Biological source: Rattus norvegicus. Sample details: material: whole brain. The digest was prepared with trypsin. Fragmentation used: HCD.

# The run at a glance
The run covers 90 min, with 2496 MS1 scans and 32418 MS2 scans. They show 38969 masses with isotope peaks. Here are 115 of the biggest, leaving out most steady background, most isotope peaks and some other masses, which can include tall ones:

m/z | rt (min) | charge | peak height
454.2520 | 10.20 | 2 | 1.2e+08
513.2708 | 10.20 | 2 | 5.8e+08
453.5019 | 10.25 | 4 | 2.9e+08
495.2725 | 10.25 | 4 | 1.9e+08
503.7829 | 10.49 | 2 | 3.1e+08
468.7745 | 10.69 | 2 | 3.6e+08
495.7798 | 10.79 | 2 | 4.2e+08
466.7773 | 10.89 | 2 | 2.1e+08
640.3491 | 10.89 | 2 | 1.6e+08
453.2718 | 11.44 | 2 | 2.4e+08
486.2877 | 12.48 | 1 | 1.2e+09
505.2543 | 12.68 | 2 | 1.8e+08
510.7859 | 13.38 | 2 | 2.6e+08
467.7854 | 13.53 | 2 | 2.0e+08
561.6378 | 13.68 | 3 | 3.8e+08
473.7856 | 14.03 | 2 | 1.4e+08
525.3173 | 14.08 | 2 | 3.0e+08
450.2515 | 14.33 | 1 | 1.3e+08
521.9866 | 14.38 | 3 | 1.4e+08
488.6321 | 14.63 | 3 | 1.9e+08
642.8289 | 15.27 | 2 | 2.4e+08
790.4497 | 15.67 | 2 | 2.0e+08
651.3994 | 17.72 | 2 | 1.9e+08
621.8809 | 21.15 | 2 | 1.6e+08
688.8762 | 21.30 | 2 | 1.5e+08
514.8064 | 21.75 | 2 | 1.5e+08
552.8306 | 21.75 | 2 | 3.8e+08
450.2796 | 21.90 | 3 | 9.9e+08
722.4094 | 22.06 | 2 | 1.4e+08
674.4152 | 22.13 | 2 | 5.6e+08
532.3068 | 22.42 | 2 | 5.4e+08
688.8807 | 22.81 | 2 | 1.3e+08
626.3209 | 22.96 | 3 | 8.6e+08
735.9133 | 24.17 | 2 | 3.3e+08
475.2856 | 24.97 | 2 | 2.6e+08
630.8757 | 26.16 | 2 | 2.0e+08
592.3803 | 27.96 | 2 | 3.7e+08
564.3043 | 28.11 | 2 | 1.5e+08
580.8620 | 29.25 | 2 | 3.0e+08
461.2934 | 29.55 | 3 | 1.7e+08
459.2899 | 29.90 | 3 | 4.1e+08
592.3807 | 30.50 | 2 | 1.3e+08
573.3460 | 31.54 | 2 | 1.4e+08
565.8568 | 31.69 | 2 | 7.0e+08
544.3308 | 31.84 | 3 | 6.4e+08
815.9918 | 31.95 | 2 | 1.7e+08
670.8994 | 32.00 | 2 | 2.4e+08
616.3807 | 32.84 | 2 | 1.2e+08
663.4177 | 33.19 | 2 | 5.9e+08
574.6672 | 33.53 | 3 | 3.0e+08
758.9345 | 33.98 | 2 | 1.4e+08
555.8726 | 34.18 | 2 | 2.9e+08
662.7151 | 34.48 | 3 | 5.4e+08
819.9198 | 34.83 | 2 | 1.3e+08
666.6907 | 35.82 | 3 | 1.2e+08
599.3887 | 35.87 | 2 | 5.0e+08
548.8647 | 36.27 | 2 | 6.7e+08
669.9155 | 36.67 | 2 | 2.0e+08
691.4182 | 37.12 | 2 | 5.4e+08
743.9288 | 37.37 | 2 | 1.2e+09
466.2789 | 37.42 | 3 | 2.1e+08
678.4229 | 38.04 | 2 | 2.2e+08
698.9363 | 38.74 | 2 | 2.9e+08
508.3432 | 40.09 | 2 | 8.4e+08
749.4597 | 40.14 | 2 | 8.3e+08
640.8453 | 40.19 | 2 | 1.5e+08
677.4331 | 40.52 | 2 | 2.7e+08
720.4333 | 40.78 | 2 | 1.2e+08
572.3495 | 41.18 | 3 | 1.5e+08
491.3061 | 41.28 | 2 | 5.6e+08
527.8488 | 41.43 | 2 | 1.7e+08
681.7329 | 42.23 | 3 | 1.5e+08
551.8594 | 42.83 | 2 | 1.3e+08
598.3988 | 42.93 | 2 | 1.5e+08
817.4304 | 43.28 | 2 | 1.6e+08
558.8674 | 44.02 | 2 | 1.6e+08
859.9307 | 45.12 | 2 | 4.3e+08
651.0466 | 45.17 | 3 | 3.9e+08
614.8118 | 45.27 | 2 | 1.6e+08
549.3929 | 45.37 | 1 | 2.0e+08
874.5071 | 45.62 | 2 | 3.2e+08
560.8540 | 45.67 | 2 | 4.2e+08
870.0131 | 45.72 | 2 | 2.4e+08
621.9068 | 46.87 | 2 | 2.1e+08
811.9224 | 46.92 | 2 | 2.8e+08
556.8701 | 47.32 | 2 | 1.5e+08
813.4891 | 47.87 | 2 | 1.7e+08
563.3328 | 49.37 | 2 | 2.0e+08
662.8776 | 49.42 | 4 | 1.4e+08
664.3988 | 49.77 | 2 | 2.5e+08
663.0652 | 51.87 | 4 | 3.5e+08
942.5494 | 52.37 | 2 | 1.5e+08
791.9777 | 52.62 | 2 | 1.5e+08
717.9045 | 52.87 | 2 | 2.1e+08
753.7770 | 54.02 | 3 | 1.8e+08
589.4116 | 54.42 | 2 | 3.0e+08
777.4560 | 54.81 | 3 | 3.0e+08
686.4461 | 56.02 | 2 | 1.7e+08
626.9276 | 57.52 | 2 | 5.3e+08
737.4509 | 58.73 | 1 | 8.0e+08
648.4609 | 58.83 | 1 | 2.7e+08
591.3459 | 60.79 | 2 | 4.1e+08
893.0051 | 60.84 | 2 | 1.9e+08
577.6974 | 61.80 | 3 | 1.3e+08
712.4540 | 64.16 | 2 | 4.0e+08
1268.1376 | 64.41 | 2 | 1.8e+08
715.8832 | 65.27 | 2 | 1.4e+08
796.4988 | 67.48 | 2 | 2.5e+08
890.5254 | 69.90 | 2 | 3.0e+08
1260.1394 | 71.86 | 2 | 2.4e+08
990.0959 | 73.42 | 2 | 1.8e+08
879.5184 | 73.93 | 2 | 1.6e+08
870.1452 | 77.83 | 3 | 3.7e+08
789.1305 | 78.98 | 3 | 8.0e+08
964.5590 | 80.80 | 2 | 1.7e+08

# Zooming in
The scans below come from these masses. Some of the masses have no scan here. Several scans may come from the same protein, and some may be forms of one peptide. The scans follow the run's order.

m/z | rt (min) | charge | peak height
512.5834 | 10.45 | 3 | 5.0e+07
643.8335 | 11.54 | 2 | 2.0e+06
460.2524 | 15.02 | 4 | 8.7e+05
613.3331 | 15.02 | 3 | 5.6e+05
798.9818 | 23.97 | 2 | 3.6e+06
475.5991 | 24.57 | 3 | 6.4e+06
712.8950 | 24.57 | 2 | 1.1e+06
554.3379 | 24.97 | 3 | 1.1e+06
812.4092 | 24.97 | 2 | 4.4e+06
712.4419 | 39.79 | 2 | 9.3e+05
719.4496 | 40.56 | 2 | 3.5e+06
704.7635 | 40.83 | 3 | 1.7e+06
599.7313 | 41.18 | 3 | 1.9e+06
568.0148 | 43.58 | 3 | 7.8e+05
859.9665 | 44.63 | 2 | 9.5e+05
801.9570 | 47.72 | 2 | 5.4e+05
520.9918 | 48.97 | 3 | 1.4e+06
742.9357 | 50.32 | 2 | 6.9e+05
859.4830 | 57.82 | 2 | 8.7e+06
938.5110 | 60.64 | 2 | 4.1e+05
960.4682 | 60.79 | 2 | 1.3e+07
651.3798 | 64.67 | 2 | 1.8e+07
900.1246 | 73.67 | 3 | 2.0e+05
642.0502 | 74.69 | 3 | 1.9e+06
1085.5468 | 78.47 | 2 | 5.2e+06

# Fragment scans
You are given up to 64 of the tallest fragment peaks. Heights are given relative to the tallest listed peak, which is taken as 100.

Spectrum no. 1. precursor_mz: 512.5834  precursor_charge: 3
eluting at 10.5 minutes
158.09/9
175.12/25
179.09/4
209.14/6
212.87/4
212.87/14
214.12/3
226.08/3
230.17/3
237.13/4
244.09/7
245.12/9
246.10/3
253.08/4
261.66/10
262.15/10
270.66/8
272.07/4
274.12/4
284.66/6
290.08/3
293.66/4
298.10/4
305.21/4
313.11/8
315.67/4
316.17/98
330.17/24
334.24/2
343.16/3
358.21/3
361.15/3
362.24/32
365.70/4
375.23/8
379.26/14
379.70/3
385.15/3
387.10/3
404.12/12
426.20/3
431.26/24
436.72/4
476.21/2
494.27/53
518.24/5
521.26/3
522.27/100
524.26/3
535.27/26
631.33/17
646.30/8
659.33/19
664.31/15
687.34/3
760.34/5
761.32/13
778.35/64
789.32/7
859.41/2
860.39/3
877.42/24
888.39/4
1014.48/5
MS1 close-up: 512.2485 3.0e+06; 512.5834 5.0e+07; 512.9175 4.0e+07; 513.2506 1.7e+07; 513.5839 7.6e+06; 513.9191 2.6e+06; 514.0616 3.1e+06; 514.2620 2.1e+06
Peak identities: 522.27 is b2, 778.35 is y6, 494.27 is a2, 362.24 is b1, 535.27 is y4, 175.12 is y1, 330.17 is b3++, 877.42 is y7, 659.33 is b3, 631.33 is a3, 664.31 is y5, 761.32 is y6-NH3, 404.12 is internal NEC(cam), 262.15 is y2, 158.09 is y1-NH3, 245.12 is y2-NH3, 646.30 is y5-H2O, 375.23 is y3, 244.09 is internal NE, 209.14 is internal HV-CO, 518.24 is y4-NH3, 1014.48 is y8, 760.34 is y6-H2O, 237.13 is internal HV, 274.12 is internal C(cam)L, 298.10 is internal C(cam)H, 305.21 is intact tag, 436.72 is b5++, 272.07 is internal EC(cam)-H2O, 860.39 is y7-NH3, 358.21 is y3-NH3, 226.08 is internal NE-H2O, 379.70 is b4++, 214.12 is internal VN, 361.15 is internal C(cam)LS, 343.16 is internal VNE, 290.08 is internal EC(cam), 859.41 is y7-H2O, 334.24 is a1
Putative IDs: {"(tmtpro)-GC(cam)HVNEC(cam)LSR": "99%"}
Protein: Prolow-density lipoprotein receptor-related protein 1 (Lrp1, G3V928)

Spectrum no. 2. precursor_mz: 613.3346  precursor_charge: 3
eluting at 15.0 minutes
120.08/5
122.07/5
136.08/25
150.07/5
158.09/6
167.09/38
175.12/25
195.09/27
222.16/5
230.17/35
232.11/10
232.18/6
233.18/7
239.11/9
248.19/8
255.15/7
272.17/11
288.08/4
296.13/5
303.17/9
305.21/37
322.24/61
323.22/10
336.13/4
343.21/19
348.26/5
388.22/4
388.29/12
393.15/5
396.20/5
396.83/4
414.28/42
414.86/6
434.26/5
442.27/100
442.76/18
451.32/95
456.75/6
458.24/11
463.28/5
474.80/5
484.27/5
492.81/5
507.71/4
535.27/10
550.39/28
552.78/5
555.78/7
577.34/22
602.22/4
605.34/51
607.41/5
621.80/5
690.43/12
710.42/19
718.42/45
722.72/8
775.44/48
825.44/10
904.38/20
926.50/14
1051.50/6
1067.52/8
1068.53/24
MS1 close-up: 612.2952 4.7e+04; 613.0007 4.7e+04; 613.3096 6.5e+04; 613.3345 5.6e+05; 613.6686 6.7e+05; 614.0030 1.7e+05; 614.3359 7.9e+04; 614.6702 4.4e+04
Peak identities: 442.27 is b1, 451.32 is y1, 605.34 is b2, 775.44 is b4, 718.42 is b3, 414.28 is a1, 167.09 is internal GH-CO, 305.21 is intact tag, 550.39 is y2, 195.09 is internal GH, 136.08 is Imm-Y, 577.34 is a2, 710.42 is y3, 926.50 is y5, 690.43 is a3, 825.44 is y4, 303.17 is b2++, 239.11 is internal HT, 555.78 is b7-H2O++, 456.75 is b5++, 296.13 is internal GHT, 388.22 is b4++
Putative IDs: {"(tmtpro)-HYLGHTDC(cam)VK(tmtpro)": "99%"}
Protein: Echinoderm microtubule-associated protein-like 4 (Eml4, A0A0G2K2Z0)

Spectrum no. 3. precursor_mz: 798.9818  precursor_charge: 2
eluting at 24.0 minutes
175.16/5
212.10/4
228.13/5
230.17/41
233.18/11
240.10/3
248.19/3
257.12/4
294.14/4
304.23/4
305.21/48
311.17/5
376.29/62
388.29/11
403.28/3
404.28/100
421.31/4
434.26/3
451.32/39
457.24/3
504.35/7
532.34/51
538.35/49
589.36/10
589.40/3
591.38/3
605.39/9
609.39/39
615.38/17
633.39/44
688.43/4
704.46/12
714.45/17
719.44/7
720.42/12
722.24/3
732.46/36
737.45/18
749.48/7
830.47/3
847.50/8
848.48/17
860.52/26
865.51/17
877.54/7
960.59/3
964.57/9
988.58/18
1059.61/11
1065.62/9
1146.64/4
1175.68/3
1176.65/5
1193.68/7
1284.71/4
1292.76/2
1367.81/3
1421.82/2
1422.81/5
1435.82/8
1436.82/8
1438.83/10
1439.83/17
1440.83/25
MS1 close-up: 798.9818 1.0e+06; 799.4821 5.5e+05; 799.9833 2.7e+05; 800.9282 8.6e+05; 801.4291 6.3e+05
Peak identities: 404.28 is b1, 376.29 is a1, 532.34 is b2, 538.35 is y2, 305.21 is intact tag, 633.39 is b3, 609.39 is y3, 451.32 is y1, 732.46 is b4, 860.52 is b5, 988.58 is b6, 737.45 is y4, 848.48 is y5-NH3, 714.45 is b4-H2O, 615.38 is b3-H2O, 865.51 is y5, 720.42 is y4-NH3, 704.46 is a4, 1059.61 is b7, 1065.62 is y7, 605.39 is a3, 964.57 is y6, 847.50 is y5-H2O, 504.35 is a2, 1193.68 is y8, 719.44 is y4-H2O, 228.13 is internal VQ, 1176.65 is y8-NH3, 257.12 is internal QQ, 1146.64 is b8, 457.24 is internal QTVQ, 1175.68 is y8-H2O, 960.59 is a6, 591.38 is y3-H2O
Putative IDs: {"(tmtpro)-VQTVQQASK(tmtpro)": "99%"}
Protein: Latexin (Lxn, Q64361)

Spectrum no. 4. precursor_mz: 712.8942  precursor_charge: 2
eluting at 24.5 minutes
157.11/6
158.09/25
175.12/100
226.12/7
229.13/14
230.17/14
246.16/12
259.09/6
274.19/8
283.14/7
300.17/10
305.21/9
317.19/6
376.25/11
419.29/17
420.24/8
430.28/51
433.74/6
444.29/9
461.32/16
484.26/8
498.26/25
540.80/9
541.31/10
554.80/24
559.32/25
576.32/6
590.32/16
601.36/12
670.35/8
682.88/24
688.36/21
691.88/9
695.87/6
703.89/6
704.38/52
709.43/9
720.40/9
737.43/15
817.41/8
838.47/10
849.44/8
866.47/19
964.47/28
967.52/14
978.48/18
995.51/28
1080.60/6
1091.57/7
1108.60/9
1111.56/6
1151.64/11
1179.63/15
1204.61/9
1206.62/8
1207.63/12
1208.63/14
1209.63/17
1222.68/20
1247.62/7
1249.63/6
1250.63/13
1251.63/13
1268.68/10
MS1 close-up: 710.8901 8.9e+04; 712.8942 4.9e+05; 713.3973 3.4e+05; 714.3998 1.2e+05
Peak identities: 175.12 is y1, 704.38 is prec-NH3++, 430.28 is y4, 964.47 is y8, 995.51 is b5, 158.09 is y1-NH3, 559.32 is y5, 498.26 is b5++, 554.80 is b6++, 688.36 is y6, 866.47 is b4, 978.48 is b5-NH3, 461.32 is b1, 590.32 is b7++, 1179.63 is b7, 737.43 is b3, 967.52 is a5, 229.13 is y2-NH3, 246.16 is y2, 1151.64 is a7, 838.47 is a4, 300.17 is y3-NH3, 541.31 is y5-H2O, 709.43 is a3, 720.40 is b3-NH3, 305.21 is intact tag, 1108.60 is b6, 849.44 is b4-NH3, 817.41 is y7, 670.35 is y6-H2O, 1091.57 is b6-NH3, 703.89 is prec-H2O++, 259.09 is internal EE, 1080.60 is a6, 433.74 is b4++, 317.19 is y3, 157.11 is y1-H2O
Putative IDs: {"(tmtpro)-RFEEELAAR": "99%"}
Protein: Nucleobindin-1 (Nucb1, Q63083)

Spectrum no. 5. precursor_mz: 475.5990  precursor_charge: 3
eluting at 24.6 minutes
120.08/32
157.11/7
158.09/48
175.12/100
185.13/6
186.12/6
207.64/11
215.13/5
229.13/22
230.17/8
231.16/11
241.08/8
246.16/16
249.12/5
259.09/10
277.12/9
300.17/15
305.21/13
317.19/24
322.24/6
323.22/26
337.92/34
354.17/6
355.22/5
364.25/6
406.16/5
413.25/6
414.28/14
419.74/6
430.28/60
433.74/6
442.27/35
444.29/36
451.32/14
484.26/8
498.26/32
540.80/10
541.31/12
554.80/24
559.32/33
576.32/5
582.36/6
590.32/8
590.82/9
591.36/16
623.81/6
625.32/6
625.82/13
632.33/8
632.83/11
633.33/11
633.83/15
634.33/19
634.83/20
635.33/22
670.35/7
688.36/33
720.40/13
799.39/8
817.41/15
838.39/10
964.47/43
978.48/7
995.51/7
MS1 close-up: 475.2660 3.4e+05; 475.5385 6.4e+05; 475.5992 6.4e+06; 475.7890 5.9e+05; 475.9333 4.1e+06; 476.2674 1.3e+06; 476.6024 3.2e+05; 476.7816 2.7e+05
The same neutral mass as scan 4, at another charge and at about the same time. Recurring here: scan 4's y1, y2, y3, y4, y5, y6, y7 and y8.
Peak identities: 175.12 is y1, 430.28 is y4, 158.09 is y1-NH3, 964.47 is y8, 688.36 is y6, 559.32 is y5, 120.08 is Imm-F, 498.26 is b5++, 554.80 is b6++, 317.19 is y3, 229.13 is y2-NH3, 591.36 is b2-NH3, 246.16 is y2, 817.41 is y7, 300.17 is y3-NH3, 720.40 is b3-NH3, 305.21 is intact tag, 541.31 is y5-H2O, 231.16 is b1++, 259.09 is internal EE, 590.82 is b7++ 13C, 277.12 is internal FE, 241.08 is internal EE-H2O, 799.39 is y7-H2O, 590.32 is b7++, 670.35 is y6-H2O, 995.51 is b5, 157.11 is y1-H2O, 978.48 is b5-NH3, 433.74 is b4++, 185.13 is internal LA, 413.25 is y4-NH3, 249.12 is internal FE-CO, 406.16 is internal FEE
Putative IDs: {"(tmtpro)-RFEEELAAR": "99%"}
Protein: Nucleobindin-1 (Nucb1, Q63083)

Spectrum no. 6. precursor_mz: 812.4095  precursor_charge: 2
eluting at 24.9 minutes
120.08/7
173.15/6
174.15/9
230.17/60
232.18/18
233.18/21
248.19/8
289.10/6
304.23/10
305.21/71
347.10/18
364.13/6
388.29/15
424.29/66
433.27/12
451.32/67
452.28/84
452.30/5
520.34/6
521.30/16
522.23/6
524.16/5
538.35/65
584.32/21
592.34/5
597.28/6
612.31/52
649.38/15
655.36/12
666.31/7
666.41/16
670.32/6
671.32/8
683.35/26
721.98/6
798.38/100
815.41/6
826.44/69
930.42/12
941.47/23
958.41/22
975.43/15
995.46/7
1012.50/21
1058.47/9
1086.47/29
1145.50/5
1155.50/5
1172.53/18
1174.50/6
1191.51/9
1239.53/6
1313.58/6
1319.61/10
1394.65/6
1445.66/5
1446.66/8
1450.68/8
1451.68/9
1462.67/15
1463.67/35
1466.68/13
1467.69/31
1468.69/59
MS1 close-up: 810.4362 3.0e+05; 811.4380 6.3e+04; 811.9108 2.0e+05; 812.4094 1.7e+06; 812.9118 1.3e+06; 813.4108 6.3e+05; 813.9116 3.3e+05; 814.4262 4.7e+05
Peak identities: 798.38 is b4, 452.28 is b1, 305.21 is intact tag, 826.44 is y4, 451.32 is y1, 424.29 is a1, 538.35 is y2, 612.31 is b2, 1086.47 is b6, 683.35 is b3, 941.47 is y5, 958.41 is b5, 584.32 is a2, 1012.50 is y6, 1172.53 is y7, 347.10 is internal C(cam)AD, 666.41 is y3, 649.38 is y3-NH3, 655.36 is a3, 930.42 is a5, 1058.47 is a6, 120.08 is Imm-F, 289.10 is internal C(cam)Q, 520.34 is y2-H2O
Putative IDs: {"(tmtpro)-FC(cam)ADC(cam)QSK(tmtpro)": "99%"}
Protein: Small ArfGAP2 (Smap2, A0A8J8XM71)

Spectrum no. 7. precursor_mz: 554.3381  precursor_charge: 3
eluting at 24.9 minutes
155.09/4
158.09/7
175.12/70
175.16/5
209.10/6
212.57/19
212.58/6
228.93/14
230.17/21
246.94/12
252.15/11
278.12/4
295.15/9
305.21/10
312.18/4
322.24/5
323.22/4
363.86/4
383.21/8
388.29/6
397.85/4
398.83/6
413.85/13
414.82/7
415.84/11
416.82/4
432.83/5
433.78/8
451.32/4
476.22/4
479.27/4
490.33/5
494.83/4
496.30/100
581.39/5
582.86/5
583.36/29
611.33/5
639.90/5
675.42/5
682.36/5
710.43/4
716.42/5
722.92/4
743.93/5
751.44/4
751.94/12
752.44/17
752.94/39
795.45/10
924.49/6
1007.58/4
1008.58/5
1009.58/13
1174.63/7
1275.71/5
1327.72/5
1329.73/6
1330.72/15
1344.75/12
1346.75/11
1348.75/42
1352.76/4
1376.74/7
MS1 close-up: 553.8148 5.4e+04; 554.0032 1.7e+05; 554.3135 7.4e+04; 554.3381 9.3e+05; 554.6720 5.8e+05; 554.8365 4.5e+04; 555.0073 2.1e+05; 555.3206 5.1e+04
Peak identities: 496.30 is y4, 175.12 is y1, 583.36 is b5++, 305.21 is intact tag, 795.45 is y7, 295.15 is y2-NH3, 383.21 is y3, 433.78 is b2++, 158.09 is y1-NH3, 924.49 is y8, 675.42 is b7++, 611.33 is y5, 682.36 is y6, 490.33 is b3++, 639.90 is b6++, 479.27 is y4-NH3, 312.18 is y2
Putative IDs: {"(tmtpro)-K(tmtpro)ELADIAHR": "99%"}
Protein: Fructose-bisphosphate aldolase A (Aldoa, P05065)

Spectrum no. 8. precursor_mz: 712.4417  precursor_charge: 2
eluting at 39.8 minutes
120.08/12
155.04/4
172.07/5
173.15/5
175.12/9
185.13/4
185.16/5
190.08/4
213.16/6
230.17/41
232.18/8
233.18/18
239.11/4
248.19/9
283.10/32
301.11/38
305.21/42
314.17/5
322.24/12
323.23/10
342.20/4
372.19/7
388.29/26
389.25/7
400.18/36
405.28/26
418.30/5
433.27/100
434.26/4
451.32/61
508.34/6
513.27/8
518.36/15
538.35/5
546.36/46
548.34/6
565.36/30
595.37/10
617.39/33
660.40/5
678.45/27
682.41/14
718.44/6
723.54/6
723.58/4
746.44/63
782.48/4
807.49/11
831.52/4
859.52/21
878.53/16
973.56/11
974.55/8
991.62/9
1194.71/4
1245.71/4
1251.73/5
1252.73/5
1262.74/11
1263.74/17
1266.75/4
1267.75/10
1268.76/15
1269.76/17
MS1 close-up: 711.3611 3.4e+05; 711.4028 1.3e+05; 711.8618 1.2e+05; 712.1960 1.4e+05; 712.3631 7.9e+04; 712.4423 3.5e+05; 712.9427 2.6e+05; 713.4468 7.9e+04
Peak identities: 433.27 is b1, 746.44 is b4, 451.32 is y1, 546.36 is b2, 305.21 is intact tag, 617.39 is b3, 565.36 is y2, 678.45 is y3, 405.28 is a1, 859.52 is b5, 878.53 is y5, 518.36 is a2, 807.49 is y4, 973.56 is b6, 991.62 is y6, 718.44 is a4, 548.34 is y2-NH3, 314.17 is internal LAE, 831.52 is a5, 185.13 is internal LA
Putative IDs: {"(tmtpro)-QLAELNK(tmtpro)": "50%", "(tmtpro)-QLAEINK(tmtpro)": "50%"}
Leucine and isoleucine cannot be told apart here.
Protein: Ubiquitin-conjugating enzyme E2 G1 (Ube2g1, P62255)

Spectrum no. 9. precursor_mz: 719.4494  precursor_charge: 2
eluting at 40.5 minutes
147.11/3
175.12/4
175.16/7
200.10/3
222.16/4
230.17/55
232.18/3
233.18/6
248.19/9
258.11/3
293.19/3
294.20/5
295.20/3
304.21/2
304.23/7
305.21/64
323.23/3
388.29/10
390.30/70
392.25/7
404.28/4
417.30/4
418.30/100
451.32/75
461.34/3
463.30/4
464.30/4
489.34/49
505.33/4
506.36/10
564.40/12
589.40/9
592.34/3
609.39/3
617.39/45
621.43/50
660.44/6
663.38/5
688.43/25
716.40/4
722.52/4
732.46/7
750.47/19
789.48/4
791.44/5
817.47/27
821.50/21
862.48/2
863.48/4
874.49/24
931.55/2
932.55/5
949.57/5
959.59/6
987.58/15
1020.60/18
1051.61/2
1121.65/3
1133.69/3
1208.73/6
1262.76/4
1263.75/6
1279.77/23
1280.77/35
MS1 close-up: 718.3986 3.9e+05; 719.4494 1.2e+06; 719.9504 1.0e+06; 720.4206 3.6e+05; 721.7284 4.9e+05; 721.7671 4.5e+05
Peak identities: 418.30 is b1, 451.32 is y1, 390.30 is a1, 305.21 is intact tag, 621.43 is y3, 489.34 is b2, 617.39 is b3, 817.47 is b5, 688.43 is b4, 874.49 is b6, 821.50 is y5, 750.47 is y4, 1020.60 is y7, 987.58 is b7, 564.40 is y2, 589.40 is a3, 732.46 is y4-H2O, 959.59 is a7, 660.44 is a4, 949.57 is y6, 789.48 is a5, 200.10 is internal AQ, 461.34 is a2, 258.11 is internal AEG, 931.55 is y6-H2O
Putative IDs: {"(tmtpro)-IAQAEGLK(tmtpro)": "99%"}
Protein: Histidine triad nucleotide binding protein 2 (Hint2, D4AB01)

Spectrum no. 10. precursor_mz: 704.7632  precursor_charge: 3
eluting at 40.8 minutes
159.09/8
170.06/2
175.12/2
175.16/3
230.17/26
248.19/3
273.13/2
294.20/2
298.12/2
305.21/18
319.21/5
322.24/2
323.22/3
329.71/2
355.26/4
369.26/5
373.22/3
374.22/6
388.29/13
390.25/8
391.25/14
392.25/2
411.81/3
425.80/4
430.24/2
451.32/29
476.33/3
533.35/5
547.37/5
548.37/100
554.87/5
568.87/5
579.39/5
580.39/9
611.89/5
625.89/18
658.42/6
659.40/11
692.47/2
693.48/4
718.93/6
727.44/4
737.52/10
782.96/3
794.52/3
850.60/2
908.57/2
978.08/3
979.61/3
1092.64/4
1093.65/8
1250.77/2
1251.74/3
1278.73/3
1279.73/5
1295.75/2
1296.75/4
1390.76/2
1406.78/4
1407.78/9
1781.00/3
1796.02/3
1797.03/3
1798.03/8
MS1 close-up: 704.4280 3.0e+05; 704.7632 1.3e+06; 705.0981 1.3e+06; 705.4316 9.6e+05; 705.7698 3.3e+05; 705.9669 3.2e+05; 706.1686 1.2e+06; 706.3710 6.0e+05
Peak identities: 548.37 is y2, 451.32 is y1, 625.89 is b7++, 305.21 is intact tag, 659.40 is y3-NH3, 737.52 is b1, 159.09 is Imm-W, 718.93 is b8++, 658.42 is y3-H2O, 568.87 is b6++, 369.26 is b1++, 533.35 is b5++, 425.80 is b2++, 476.33 is b3++, 782.96 is b9++, 850.60 is b2, 1250.77 is b7
Putative IDs: {"(tmtpro)-K(tmtpro)LTGGANWQPK(tmtpro)": "99%"}
Protein: Clathrin coat assembly protein AP180 (Snap91, Q05140)

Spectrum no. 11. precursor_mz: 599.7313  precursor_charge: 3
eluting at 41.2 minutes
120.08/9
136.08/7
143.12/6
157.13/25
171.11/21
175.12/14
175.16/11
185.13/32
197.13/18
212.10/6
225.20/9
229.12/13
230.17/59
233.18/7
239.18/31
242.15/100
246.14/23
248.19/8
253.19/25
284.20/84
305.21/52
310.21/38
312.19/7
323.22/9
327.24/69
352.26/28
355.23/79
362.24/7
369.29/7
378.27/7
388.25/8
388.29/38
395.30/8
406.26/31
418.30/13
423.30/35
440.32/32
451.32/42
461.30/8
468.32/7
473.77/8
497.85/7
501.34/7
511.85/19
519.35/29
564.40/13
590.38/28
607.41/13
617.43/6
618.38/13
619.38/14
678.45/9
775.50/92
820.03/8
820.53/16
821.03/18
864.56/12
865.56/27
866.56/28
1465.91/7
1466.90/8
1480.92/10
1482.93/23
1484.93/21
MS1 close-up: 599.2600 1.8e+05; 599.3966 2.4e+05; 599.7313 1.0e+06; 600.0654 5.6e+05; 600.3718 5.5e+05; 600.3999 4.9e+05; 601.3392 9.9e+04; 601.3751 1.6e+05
Peak identities: 775.50 is y4, 305.21 is intact tag, 451.32 is y1, 406.26 is b1, 519.35 is b2, 590.38 is b3, 511.85 is b4++, 564.40 is y2, 678.45 is y3, 388.25 is y4++, 378.27 is a1, 501.34 is b2-H2O
Putative IDs: {"(tmtpro)-TLAK(tmtpro)PNLK(tmtpro)": "99%"}
Protein: Trifunctional enzyme subunit beta, mitochondrial (Hadhb, Q60587)

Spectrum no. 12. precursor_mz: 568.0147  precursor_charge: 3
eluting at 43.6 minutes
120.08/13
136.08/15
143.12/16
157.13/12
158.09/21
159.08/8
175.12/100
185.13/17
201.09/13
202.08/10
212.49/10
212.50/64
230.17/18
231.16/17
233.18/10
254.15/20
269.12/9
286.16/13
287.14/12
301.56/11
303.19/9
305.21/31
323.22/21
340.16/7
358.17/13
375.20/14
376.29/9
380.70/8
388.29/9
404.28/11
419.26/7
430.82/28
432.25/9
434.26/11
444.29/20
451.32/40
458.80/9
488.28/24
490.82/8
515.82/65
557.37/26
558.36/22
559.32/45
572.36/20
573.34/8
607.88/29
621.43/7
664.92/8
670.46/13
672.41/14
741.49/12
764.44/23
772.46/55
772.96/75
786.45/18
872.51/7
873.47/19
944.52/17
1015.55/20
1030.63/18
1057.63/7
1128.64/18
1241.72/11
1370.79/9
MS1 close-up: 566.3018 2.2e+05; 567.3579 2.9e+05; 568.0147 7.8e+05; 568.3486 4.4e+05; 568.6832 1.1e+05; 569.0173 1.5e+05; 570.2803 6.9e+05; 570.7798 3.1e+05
Peak identities: 175.12 is y1, 515.82 is b7++, 559.32 is y5, 305.21 is intact tag, 607.88 is b9++, 557.37 is b2-NH3, 488.28 is y4, 158.09 is y1-NH3, 1015.55 is y10, 572.36 is b8++, 873.47 is y8, 1030.63 is b7, 1128.64 is y11, 786.45 is y7, 185.13 is internal IA, 231.16 is b1++, 944.52 is y9, 375.20 is y3, 672.41 is y6, 358.17 is y3-NH3, 201.09 is internal AE, 670.46 is b3-NH3, 287.14 is y2-NH3, 741.49 is b4-NH3, 157.13 is internal IA-CO, 1241.72 is y12, 202.08 is internal SN, 458.80 is b6++, 159.08 is internal AS
Putative IDs: {"(tmtpro)-RIIAASNIALAER": "99%"}
Protein: Inositol monophosphatase 1 (Impa1, P97697)

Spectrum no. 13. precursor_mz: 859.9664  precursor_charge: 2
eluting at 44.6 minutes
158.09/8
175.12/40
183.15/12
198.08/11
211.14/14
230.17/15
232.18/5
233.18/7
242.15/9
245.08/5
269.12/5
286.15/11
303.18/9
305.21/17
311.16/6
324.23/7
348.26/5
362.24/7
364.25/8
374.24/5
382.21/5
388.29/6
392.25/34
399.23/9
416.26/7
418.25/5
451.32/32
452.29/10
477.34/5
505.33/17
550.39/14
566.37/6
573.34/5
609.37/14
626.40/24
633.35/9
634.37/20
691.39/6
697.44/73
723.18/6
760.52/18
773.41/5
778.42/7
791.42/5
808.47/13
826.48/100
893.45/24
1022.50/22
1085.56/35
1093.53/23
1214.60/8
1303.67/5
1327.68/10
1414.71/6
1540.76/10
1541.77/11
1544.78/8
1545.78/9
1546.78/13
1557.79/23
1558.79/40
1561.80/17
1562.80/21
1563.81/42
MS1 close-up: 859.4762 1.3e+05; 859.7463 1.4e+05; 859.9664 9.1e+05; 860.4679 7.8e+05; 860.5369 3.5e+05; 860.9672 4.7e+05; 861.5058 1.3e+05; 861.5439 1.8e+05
Peak identities: 826.48 is y7, 697.44 is y6, 175.12 is y1, 1085.56 is y10, 392.25 is b1, 626.40 is y5, 893.45 is b6, 1093.53 is b8, 1022.50 is b7, 634.37 is b3, 305.21 is intact tag, 505.33 is b2, 211.14 is internal PL, 609.37 is y5-NH3, 808.47 is y7-H2O, 183.15 is internal PL-CO, 286.15 is y2-NH3, 452.29 is internal PLLQ, 1327.68 is y12, 303.18 is y2, 242.15 is internal LQ, 399.23 is y3-NH3, 364.25 is a1, 158.09 is y1-NH3, 1214.60 is y11, 324.23 is internal PLL, 416.26 is y3, 778.42 is b5, 691.39 is b4, 477.34 is a2, 245.08 is internal DE, 1303.67 is b10
Putative IDs: {"(tmtpro)-SLEGSDEAPLLQR": "99%"}
Protein: Dystrophin (Dmd, P11530)

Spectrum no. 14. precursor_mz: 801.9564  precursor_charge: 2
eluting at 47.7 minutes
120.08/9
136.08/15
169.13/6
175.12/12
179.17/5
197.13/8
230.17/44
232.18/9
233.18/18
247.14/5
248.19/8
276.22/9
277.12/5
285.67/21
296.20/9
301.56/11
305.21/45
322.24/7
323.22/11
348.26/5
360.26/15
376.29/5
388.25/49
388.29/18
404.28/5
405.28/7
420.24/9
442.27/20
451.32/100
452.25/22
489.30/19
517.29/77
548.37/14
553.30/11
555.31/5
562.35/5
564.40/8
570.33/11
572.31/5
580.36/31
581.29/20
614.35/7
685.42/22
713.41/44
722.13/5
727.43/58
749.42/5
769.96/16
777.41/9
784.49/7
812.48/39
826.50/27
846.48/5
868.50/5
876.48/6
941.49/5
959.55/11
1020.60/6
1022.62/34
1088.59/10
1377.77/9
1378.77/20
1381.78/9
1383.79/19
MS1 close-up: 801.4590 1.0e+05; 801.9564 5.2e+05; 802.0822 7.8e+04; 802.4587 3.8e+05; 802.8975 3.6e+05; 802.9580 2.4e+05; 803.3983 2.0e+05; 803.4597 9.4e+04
Peak identities: 451.32 is y1, 517.29 is b2-CH4SO, 727.43 is y3, 305.21 is intact tag, 713.41 is b4-CH4SO, 812.48 is b5-CH4SO, 1022.62 is y6, 580.36 is y2, 826.50 is y4, 452.25 is b1, 581.29 is b2, 769.96 is prec-CH4SO++, 959.55 is b6-CH4SO, 553.30 is a2, 1088.59 is b7-CH4SO, 777.41 is b4, 120.08 is Imm-F, 296.20 is internal PVV, 614.35 is b3-CH4SO, 876.48 is b5, 749.42 is a4, 572.31 is internal PVVFE, 562.35 is y2-H2O
Putative IDs: {"(tmtpro)-M(ox)EPVVFEK(tmtpro)": "99%"}
Protein: Small ArfGAP2 (Smap2, A0A8J8XM71)

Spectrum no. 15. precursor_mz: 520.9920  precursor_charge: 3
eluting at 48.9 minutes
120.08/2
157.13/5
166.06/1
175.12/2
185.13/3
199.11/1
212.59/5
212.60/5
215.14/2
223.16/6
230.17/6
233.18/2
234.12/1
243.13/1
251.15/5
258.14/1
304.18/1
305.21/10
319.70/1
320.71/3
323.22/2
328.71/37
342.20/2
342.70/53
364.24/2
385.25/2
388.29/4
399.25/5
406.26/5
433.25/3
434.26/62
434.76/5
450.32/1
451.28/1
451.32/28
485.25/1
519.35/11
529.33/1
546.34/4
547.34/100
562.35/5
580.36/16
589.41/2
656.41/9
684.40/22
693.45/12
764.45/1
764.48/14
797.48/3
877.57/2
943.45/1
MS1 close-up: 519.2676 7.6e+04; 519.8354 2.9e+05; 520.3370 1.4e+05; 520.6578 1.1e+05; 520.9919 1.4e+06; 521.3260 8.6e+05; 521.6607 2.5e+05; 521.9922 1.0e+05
Peak identities: 547.34 is b2, 434.26 is b1, 342.70 is b3++, 451.32 is y1, 684.40 is b3, 580.36 is y2, 764.48 is y4, 693.45 is y3, 519.35 is a2, 305.21 is intact tag, 656.41 is a3, 223.16 is internal LH-CO, 251.15 is internal LH, 157.13 is internal IA-CO, 406.26 is a1, 399.25 is b4++, 562.35 is y2-H2O, 434.76 is b5++, 185.13 is internal IA, 797.48 is b4, 877.57 is y5, 364.24 is internal LHI, 215.14 is internal LE-CO, 529.33 is b2-H2O, 243.13 is internal LE
Putative IDs: {"(tmtpro)-ELHIALEK(tmtpro)": "99%"}
Protein: Zinc transporter (Slc30a5, A6I5B5)

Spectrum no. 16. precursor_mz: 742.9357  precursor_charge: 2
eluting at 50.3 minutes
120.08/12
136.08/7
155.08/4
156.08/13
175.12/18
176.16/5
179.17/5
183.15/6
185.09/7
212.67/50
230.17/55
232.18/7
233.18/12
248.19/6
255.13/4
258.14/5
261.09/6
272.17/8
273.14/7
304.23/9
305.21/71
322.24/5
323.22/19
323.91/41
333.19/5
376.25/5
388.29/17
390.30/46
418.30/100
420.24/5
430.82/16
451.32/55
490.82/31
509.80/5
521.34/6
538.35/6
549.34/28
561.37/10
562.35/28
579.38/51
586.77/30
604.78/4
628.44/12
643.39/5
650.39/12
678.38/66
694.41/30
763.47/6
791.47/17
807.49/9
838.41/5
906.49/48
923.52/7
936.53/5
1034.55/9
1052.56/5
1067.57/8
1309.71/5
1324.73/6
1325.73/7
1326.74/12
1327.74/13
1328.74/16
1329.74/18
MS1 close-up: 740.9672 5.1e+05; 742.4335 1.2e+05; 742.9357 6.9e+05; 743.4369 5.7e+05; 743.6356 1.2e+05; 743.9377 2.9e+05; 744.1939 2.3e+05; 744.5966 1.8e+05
Peak identities: 418.30 is b1, 305.21 is intact tag, 678.38 is b3, 451.32 is y1, 579.38 is y2, 906.49 is b5, 390.30 is a1, 694.41 is y3, 549.34 is b2, 562.35 is y2-NH3, 791.47 is b4, 650.39 is a3, 561.37 is y2-H2O, 1034.55 is b6, 807.49 is y4, 1067.57 is y6, 261.09 is internal ME, 763.47 is a4, 521.34 is a2, 936.53 is y5
Putative IDs: {"(tmtpro)-LMEIDQK(tmtpro)": "99%"}
Protein: Engulfment and cell motility 1 (Elmo1, G8CYZ7)

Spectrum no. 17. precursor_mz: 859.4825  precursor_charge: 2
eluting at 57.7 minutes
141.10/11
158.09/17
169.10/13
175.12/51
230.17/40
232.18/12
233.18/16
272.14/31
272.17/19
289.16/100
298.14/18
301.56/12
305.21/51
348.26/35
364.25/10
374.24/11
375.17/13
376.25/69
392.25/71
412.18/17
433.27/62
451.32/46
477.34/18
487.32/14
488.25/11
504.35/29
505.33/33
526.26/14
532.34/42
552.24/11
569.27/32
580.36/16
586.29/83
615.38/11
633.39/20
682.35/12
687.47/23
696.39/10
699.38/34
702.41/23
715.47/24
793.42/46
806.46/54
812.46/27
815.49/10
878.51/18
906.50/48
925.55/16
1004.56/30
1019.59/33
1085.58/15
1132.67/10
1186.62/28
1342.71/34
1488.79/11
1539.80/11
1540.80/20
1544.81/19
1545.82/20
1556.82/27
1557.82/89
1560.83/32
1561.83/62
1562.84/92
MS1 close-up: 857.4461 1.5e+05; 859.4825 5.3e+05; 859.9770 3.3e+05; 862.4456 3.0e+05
Peak identities: 289.16 is y2, 586.29 is y5, 376.25 is b1, 433.27 is b2, 305.21 is intact tag, 175.12 is y1, 906.50 is b6, 793.42 is b5, 532.34 is b3, 348.26 is a1, 699.38 is y6, 1342.71 is y12, 1019.59 is b7, 569.27 is y5-NH3, 272.14 is y2-NH3, 504.35 is a3, 1186.62 is y10, 812.46 is y7, 633.39 is b4, 878.51 is a6, 298.14 is internal PAE, 158.09 is y1-NH3, 412.18 is internal PAEN, 925.55 is y8, 1085.58 is y9, 375.17 is internal TC(cam)I, 169.10 is internal PA, 682.35 is y6-NH3, 615.38 is b4-H2O, 141.10 is internal PA-CO, 488.25 is internal TC(cam)II, 1132.67 is b8
Putative IDs: {"(tmtpro)-AGVTC(cam)IILPAENR": "99%"}
Protein: Lon protease homolog, mitochondrial (Lonp1, Q924S5)

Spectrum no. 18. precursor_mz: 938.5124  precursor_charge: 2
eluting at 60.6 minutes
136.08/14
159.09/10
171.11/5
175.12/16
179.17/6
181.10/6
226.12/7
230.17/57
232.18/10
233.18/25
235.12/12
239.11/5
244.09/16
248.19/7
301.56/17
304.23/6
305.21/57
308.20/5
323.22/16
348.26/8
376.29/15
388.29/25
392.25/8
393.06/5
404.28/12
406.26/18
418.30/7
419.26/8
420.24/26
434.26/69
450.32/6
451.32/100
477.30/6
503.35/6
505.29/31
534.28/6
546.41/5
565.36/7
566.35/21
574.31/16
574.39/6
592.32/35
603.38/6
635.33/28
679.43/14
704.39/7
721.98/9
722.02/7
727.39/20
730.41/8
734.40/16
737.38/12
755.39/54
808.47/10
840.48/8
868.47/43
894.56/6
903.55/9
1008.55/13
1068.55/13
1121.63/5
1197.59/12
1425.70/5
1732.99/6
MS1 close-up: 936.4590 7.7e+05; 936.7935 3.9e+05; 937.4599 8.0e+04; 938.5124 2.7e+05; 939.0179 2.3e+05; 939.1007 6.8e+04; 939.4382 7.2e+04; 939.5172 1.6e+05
Peak identities: 451.32 is y1, 434.26 is b1, 305.21 is intact tag, 755.39 is b4, 868.47 is b5, 592.32 is b3, 505.29 is b2, 566.35 is y2, 727.39 is a4, 406.26 is a1, 574.31 is b3-H2O, 136.08 is Imm-Y, 679.43 is y3, 1068.55 is b7, 1008.55 is y6, 1197.59 is b8, 737.38 is b4-H2O, 808.47 is y4, 840.48 is a5, 477.30 is a2, 1121.63 is y7, 1425.70 is b10
Putative IDs: {"(tmtpro)-EASYIAEELDK(tmtpro)": "99%"}
Protein: Kinesin family member 13B (Kif13b, A0ABK0LK29)

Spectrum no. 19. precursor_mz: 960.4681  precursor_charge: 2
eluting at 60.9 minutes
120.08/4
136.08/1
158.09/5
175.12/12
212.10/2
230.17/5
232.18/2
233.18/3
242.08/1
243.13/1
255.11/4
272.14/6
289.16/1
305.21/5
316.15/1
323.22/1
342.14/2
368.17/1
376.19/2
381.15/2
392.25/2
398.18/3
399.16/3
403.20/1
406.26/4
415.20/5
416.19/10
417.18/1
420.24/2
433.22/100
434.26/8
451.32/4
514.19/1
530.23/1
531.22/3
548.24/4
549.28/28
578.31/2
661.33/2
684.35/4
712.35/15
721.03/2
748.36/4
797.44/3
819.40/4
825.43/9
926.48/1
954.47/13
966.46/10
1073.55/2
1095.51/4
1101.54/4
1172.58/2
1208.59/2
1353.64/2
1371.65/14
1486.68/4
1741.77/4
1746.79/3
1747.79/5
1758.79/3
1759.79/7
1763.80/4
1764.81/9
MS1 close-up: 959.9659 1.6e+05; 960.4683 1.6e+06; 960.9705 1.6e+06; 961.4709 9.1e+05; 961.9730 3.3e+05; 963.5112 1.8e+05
Peak identities: 433.22 is y4, 549.28 is b2, 712.35 is b3, 1371.65 is y12, 954.47 is b5, 175.12 is y1, 966.46 is y9, 416.19 is y4-NH3, 825.43 is b4, 434.26 is b1, 272.14 is y2-NH3, 305.21 is intact tag, 158.09 is y1-NH3, 415.20 is y4-H2O, 748.36 is y7, 406.26 is a1, 1101.54 is b6, 548.24 is y5, 684.35 is a3, 1486.68 is y13, 819.40 is y8, 120.08 is Imm-F, 1095.51 is y10, 797.44 is a4, 531.22 is y5-NH3, 1172.58 is b7, 1208.59 is y11, 1353.64 is y12-H2O, 376.19 is y3, 661.33 is y6, 1073.55 is a6, 289.16 is y2, 136.08 is Imm-Y, 926.48 is a5, 316.15 is internal SLD, 243.13 is internal IE, 530.23 is y5-H2O
Putative IDs: {"(tmtpro)-EDYIEFASLDGSNR": "99%"}
Protein: Prolow-density lipoprotein receptor-related protein 1 (Lrp1, G3V928)

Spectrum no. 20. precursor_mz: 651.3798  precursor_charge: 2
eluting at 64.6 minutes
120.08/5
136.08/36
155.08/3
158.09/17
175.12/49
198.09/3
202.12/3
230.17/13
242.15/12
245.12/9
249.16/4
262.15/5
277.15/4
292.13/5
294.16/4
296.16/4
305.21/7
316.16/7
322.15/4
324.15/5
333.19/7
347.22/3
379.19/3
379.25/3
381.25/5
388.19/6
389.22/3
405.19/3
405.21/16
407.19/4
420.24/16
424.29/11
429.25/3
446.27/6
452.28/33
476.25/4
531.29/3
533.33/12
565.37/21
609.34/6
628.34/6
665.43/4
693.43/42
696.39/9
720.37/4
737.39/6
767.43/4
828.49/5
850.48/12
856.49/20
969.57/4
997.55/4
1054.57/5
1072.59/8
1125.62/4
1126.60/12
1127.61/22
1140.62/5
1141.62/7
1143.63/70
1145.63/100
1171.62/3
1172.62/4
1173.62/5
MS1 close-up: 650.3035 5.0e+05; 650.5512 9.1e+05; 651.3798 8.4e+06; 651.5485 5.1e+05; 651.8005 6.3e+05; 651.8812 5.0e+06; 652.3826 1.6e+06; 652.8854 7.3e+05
Peak identities: 175.12 is y1, 693.43 is b3, 136.08 is Imm-Y, 452.28 is b1, 565.37 is b2, 856.49 is b4, 158.09 is y1-NH3, 405.21 is internal IQY, 242.15 is internal IQ, 850.48 is y7, 424.29 is a1, 245.12 is y2-NH3, 333.19 is y3, 305.21 is intact tag, 316.16 is y3-NH3, 737.39 is y6, 609.34 is y5, 446.27 is y4, 120.08 is Imm-F, 262.15 is y2, 828.49 is a4, 292.13 is internal QY, 969.57 is b5, 277.15 is internal YL, 720.37 is y6-NH3, 665.43 is a3, 249.16 is internal YL-CO, 476.25 is internal QYLA, 429.25 is y4-NH3
Putative IDs: {"(tmtpro)-FIQYLASR": "99%"}
Protein: Clathrin coat assembly protein AP180 (Snap91, Q05140) (or a close relative)

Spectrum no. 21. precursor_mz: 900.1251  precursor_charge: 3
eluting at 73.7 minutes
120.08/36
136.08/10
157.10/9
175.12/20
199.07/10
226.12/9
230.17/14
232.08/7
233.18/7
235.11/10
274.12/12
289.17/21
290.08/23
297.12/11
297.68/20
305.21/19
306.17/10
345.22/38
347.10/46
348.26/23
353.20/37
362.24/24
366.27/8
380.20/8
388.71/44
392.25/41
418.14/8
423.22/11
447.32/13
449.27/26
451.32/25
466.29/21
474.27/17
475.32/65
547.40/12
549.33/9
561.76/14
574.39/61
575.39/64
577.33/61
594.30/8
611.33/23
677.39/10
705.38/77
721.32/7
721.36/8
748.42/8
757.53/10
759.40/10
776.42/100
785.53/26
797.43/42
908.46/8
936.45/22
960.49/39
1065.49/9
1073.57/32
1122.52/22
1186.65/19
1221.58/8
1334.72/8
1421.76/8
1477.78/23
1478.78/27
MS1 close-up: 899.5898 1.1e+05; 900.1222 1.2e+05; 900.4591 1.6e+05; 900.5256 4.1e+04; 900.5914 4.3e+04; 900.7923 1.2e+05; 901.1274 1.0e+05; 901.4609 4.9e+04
Peak identities: 776.42 is b5, 705.38 is b4, 577.33 is b3, 347.10 is internal C(cam)EG, 797.43 is y7, 392.25 is b1, 960.49 is y8, 345.22 is y3, 120.08 is Imm-F, 1073.57 is y9, 1478.78 is y13 13C, 449.27 is b2, 290.08 is internal C(cam)E, 611.33 is y5, 1477.78 is y13, 936.45 is b6, 1122.52 is b8, 175.12 is y1, 1186.65 is y10, 305.21 is intact tag, 474.27 is y4, 136.08 is Imm-Y, 306.17 is y5++, 759.40 is b5-NH3, 235.11 is internal SF, 677.39 is a4, 1065.49 is b7, 157.10 is internal GV, 549.33 is a3, 748.42 is a5, 418.14 is internal AC(cam)EG, 1221.58 is b9, 594.30 is y5-NH3, 908.46 is a6, 232.08 is internal AC(cam)
Putative IDs: {"(tmtpro)-SGQQAC(cam)EGVGSFLLYSVHEGIR": "99%"}
Protein: Prolow-density lipoprotein receptor-related protein 1 (Lrp1, G3V928)

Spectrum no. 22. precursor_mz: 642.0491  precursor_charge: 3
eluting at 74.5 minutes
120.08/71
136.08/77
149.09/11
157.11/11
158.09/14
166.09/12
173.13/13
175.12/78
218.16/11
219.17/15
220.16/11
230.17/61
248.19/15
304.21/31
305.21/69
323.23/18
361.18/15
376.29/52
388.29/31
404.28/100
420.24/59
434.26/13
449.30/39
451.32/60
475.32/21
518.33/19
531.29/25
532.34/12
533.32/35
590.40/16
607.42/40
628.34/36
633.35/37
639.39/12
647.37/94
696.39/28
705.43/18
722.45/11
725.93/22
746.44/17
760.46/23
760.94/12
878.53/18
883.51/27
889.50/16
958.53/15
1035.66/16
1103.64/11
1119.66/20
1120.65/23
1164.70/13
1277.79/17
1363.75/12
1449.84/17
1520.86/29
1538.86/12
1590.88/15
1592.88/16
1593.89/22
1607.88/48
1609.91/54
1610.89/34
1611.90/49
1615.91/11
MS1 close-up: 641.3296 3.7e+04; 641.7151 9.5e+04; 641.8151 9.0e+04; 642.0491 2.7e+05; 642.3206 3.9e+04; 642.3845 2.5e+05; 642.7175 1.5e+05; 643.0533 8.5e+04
Peak identities: 404.28 is b1, 647.37 is b4, 305.21 is intact tag, 451.32 is y1, 376.29 is a1, 607.42 is y2, 304.21 is y2++, 1520.86 is y11, 760.46 is b5, 475.32 is b2, 518.33 is y6++, 705.43 is y3-NH3, 1449.84 is y10, 1277.79 is y8, 889.50 is b6, 590.40 is y2-NH3, 1035.66 is y6, 958.53 is b7-H2O, 1164.70 is y7, 532.34 is b3, 639.39 is y8++, 760.94 is y11++, 722.45 is y3
Putative IDs: {"(tmtpro)-VAGDIESLLDRK(tmtpro)": "99%"}
Protein: Voltage-dependent calcium channel subunit alpha-2/delta-2 (Cacna2d2, Q8CFG6)

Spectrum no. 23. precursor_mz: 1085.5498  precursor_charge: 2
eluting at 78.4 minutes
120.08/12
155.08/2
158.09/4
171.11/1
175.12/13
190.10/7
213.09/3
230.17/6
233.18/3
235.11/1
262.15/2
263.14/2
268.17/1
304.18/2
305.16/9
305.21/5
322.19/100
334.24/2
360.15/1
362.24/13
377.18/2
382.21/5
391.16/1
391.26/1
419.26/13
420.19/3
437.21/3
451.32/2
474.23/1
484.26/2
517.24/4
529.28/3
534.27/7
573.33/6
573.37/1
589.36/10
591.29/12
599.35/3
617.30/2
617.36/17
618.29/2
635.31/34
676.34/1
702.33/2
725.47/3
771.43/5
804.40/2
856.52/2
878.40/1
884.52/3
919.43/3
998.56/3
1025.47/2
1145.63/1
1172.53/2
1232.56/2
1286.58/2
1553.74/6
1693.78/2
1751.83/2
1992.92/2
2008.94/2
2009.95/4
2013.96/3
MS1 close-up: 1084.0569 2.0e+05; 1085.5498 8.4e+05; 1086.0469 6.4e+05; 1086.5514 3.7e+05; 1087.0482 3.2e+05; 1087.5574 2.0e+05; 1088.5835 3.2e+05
Peak identities: 322.19 is y2, 635.31 is y5, 617.36 is b4, 175.12 is y1, 419.26 is b2, 362.24 is b1, 120.08 is Imm-F, 589.36 is a4, 305.16 is y2-NH3, 534.27 is y4, 1553.74 is y13, 305.21 is intact tag, 382.21 is internal PGLN, 771.43 is b6, 158.09 is y1-NH3, 517.24 is y4-NH3, 599.35 is b4-H2O, 437.21 is y3, 213.09 is internal PD, 998.56 is b8, 529.28 is internal PGLNF, 420.19 is y3-NH3, 884.52 is b7, 155.08 is internal GP, 617.30 is y5-H2O, 1025.47 is y8, 334.24 is a1, 1172.53 is y9, 856.52 is a7, 1286.58 is y10, 1751.83 is y15, 304.18 is y2-H2O, 618.29 is y5-NH3, 391.16 is internal FQD, 360.15 is internal PDF, 171.11 is internal GL, 391.26 is a2, 1145.63 is b9, 676.34 is internal PGLNFF, 878.40 is y7, 268.17 is internal PGL
Putative IDs: {"(tmtpro)-GGPTPGLNFFQDTPDFR": "99%"}
Protein: Diacylglycerol kinase gamma (Dgkg, P49620)

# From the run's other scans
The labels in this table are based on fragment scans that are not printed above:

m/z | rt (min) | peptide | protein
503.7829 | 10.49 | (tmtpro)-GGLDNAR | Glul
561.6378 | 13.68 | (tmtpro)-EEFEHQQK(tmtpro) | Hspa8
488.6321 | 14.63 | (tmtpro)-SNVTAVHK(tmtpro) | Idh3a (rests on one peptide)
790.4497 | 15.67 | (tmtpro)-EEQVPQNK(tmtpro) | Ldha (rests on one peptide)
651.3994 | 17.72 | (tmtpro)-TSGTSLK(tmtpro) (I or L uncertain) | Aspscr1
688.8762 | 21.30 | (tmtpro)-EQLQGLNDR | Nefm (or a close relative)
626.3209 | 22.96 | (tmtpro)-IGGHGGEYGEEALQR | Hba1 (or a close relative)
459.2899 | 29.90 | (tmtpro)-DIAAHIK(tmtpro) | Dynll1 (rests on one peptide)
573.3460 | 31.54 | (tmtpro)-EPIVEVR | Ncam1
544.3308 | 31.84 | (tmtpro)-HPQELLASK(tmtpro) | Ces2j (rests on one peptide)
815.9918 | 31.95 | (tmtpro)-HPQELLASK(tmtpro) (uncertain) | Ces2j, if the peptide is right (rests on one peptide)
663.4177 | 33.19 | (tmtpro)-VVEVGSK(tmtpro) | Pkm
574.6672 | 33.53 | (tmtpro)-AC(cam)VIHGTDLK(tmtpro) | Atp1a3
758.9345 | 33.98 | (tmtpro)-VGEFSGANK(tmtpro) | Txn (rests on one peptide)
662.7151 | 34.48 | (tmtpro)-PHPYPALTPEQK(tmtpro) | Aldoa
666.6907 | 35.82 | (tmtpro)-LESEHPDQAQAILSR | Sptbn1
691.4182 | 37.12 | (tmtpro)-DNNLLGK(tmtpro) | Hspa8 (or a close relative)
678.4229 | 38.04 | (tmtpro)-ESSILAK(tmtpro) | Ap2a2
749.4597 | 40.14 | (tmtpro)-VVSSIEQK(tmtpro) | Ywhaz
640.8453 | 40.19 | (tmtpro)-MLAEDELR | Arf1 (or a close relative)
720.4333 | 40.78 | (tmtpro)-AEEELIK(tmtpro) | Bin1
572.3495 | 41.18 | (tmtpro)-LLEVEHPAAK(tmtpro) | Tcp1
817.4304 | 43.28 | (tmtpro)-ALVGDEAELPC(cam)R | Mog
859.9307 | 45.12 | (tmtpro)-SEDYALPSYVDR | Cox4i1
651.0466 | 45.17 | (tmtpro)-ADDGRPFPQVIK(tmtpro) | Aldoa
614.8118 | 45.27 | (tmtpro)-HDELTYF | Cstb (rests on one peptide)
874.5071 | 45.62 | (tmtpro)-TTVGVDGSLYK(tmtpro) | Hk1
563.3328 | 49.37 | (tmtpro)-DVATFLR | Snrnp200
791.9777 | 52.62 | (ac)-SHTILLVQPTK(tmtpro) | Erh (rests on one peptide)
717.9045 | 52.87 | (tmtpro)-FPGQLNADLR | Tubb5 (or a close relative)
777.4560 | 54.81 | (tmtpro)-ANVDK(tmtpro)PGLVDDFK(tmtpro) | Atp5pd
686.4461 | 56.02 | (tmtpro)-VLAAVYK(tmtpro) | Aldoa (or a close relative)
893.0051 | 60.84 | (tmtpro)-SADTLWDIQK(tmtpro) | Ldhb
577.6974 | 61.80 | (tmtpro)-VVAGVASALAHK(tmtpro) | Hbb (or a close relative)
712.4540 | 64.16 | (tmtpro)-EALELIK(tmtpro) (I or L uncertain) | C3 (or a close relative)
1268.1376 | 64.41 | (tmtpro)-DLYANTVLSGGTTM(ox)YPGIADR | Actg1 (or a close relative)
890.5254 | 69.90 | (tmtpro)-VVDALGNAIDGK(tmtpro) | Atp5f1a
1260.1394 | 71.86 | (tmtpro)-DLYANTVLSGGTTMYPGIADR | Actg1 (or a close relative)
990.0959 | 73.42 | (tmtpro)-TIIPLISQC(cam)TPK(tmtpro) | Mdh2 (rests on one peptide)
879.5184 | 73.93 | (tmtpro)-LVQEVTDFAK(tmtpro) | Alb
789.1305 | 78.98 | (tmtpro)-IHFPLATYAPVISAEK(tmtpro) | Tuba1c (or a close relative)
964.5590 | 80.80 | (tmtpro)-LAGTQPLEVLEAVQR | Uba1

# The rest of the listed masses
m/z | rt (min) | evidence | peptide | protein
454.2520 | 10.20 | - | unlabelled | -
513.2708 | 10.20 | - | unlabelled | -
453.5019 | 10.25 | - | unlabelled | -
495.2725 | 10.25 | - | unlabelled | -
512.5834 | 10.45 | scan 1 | (tmtpro)-GC(cam)HVNEC(cam)LSR | Lrp1
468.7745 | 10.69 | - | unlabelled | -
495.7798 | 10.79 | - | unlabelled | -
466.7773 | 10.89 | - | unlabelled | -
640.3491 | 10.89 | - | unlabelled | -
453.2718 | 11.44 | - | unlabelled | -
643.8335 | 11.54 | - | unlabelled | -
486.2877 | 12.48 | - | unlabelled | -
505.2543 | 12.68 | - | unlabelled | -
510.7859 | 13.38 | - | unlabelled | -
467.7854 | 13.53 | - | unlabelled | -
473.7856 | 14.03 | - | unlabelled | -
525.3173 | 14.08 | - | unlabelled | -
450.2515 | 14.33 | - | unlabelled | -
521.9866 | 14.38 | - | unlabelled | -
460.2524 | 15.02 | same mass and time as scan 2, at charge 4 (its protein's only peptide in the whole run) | (tmtpro)-HYLGHTDC(cam)VK(tmtpro) | Eml4 (rests on one peptide)
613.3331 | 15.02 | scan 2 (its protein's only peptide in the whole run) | (tmtpro)-HYLGHTDC(cam)VK(tmtpro) | Eml4 (rests on one peptide)
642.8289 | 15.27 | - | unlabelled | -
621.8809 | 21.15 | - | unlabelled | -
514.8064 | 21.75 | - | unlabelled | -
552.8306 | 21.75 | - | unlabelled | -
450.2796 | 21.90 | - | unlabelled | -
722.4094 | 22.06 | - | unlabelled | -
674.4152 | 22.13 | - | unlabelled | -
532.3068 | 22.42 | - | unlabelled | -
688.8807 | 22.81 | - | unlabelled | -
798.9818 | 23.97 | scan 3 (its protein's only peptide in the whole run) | (tmtpro)-VQTVQQASK(tmtpro) | Lxn (rests on one peptide)
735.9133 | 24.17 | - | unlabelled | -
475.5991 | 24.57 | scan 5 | (tmtpro)-RFEEELAAR | Nucb1
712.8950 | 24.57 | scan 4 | (tmtpro)-RFEEELAAR | Nucb1
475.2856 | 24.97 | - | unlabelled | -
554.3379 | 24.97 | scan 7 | (tmtpro)-K(tmtpro)ELADIAHR | Aldoa
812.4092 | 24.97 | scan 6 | (tmtpro)-FC(cam)ADC(cam)QSK(tmtpro) | Smap2
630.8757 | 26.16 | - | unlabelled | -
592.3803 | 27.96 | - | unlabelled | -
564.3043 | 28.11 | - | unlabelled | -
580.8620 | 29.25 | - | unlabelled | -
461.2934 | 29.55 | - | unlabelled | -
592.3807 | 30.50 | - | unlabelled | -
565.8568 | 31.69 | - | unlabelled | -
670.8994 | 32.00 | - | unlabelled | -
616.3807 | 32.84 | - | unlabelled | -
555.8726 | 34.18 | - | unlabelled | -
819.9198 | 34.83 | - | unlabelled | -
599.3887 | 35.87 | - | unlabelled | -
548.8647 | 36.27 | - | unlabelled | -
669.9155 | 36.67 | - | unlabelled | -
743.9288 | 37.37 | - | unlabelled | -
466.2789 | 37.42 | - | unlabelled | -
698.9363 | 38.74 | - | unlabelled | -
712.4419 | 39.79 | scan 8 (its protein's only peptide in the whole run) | (tmtpro)-QLAELNK(tmtpro) (I or L uncertain) | Ube2g1 (rests on one peptide)
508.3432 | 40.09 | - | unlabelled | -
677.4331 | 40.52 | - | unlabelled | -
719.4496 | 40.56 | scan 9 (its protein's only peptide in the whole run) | (tmtpro)-IAQAEGLK(tmtpro) | Hint2 (rests on one peptide)
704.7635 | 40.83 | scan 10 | (tmtpro)-K(tmtpro)LTGGANWQPK(tmtpro) | Snap91
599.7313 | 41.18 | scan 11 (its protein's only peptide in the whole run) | (tmtpro)-TLAK(tmtpro)PNLK(tmtpro) | Hadhb (rests on one peptide)
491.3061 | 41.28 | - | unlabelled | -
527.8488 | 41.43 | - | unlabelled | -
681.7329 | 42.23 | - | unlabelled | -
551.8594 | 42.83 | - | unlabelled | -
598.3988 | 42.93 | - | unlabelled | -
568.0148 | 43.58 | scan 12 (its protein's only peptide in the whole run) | (tmtpro)-RIIAASNIALAER | Impa1 (rests on one peptide)
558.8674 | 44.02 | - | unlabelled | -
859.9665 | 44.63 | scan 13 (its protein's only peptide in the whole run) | (tmtpro)-SLEGSDEAPLLQR | Dmd (rests on one peptide)
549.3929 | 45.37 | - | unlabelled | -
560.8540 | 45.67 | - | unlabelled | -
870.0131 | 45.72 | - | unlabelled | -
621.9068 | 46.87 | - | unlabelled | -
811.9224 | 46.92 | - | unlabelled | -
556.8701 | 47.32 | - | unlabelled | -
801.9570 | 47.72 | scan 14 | (tmtpro)-M(ox)EPVVFEK(tmtpro) | Smap2
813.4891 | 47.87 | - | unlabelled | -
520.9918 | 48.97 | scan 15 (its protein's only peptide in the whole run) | (tmtpro)-ELHIALEK(tmtpro) | Slc30a5 (rests on one peptide)
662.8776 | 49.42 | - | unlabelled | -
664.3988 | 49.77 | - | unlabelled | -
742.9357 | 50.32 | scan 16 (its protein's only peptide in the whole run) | (tmtpro)-LMEIDQK(tmtpro) | Elmo1 (rests on one peptide)
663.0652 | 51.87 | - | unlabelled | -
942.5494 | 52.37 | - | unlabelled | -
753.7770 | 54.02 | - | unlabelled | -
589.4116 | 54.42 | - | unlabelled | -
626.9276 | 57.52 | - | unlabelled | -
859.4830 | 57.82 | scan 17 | (tmtpro)-AGVTC(cam)IILPAENR | Lonp1
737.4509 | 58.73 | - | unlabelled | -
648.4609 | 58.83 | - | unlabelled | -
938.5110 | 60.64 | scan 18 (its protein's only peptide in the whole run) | (tmtpro)-EASYIAEELDK(tmtpro) | Kif13b (rests on one peptide)
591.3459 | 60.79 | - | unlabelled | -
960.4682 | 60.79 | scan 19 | (tmtpro)-EDYIEFASLDGSNR | Lrp1
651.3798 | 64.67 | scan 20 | (tmtpro)-FIQYLASR | Snap91 (or a close relative)
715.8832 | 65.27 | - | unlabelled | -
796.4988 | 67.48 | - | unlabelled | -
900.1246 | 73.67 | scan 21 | (tmtpro)-SGQQAC(cam)EGVGSFLLYSVHEGIR | Lrp1
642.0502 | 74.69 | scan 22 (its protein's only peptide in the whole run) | (tmtpro)-VAGDIESLLDRK(tmtpro) | Cacna2d2 (rests on one peptide)
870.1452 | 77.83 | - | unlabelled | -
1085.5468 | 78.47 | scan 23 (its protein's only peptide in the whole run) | (tmtpro)-GGPTPGLNFFQDTPDFR | Dgkg (rests on one peptide)

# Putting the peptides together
- Scans 1, 19 and 21: 3 peptides of Prolow-density lipoprotein receptor-related protein 1 (Lrp1, G3V928). These scans cover residues 1882-1903, 2939-2948 and 3211-3224 of its 4545 residues.
- Scans 6 and 14: 2 peptides of Small ArfGAP2 (Smap2, A0A8J8XM71). These scans cover residues 27-34 and 164-171 of its 439 residues.
- Scans 10 and 20: 2 peptides of Clathrin coat assembly protein AP180 (Snap91, Q05140). These scans cover residues 93-100 and 800-810 of its 915 residues. 1 of the peptides could also come from a close relative.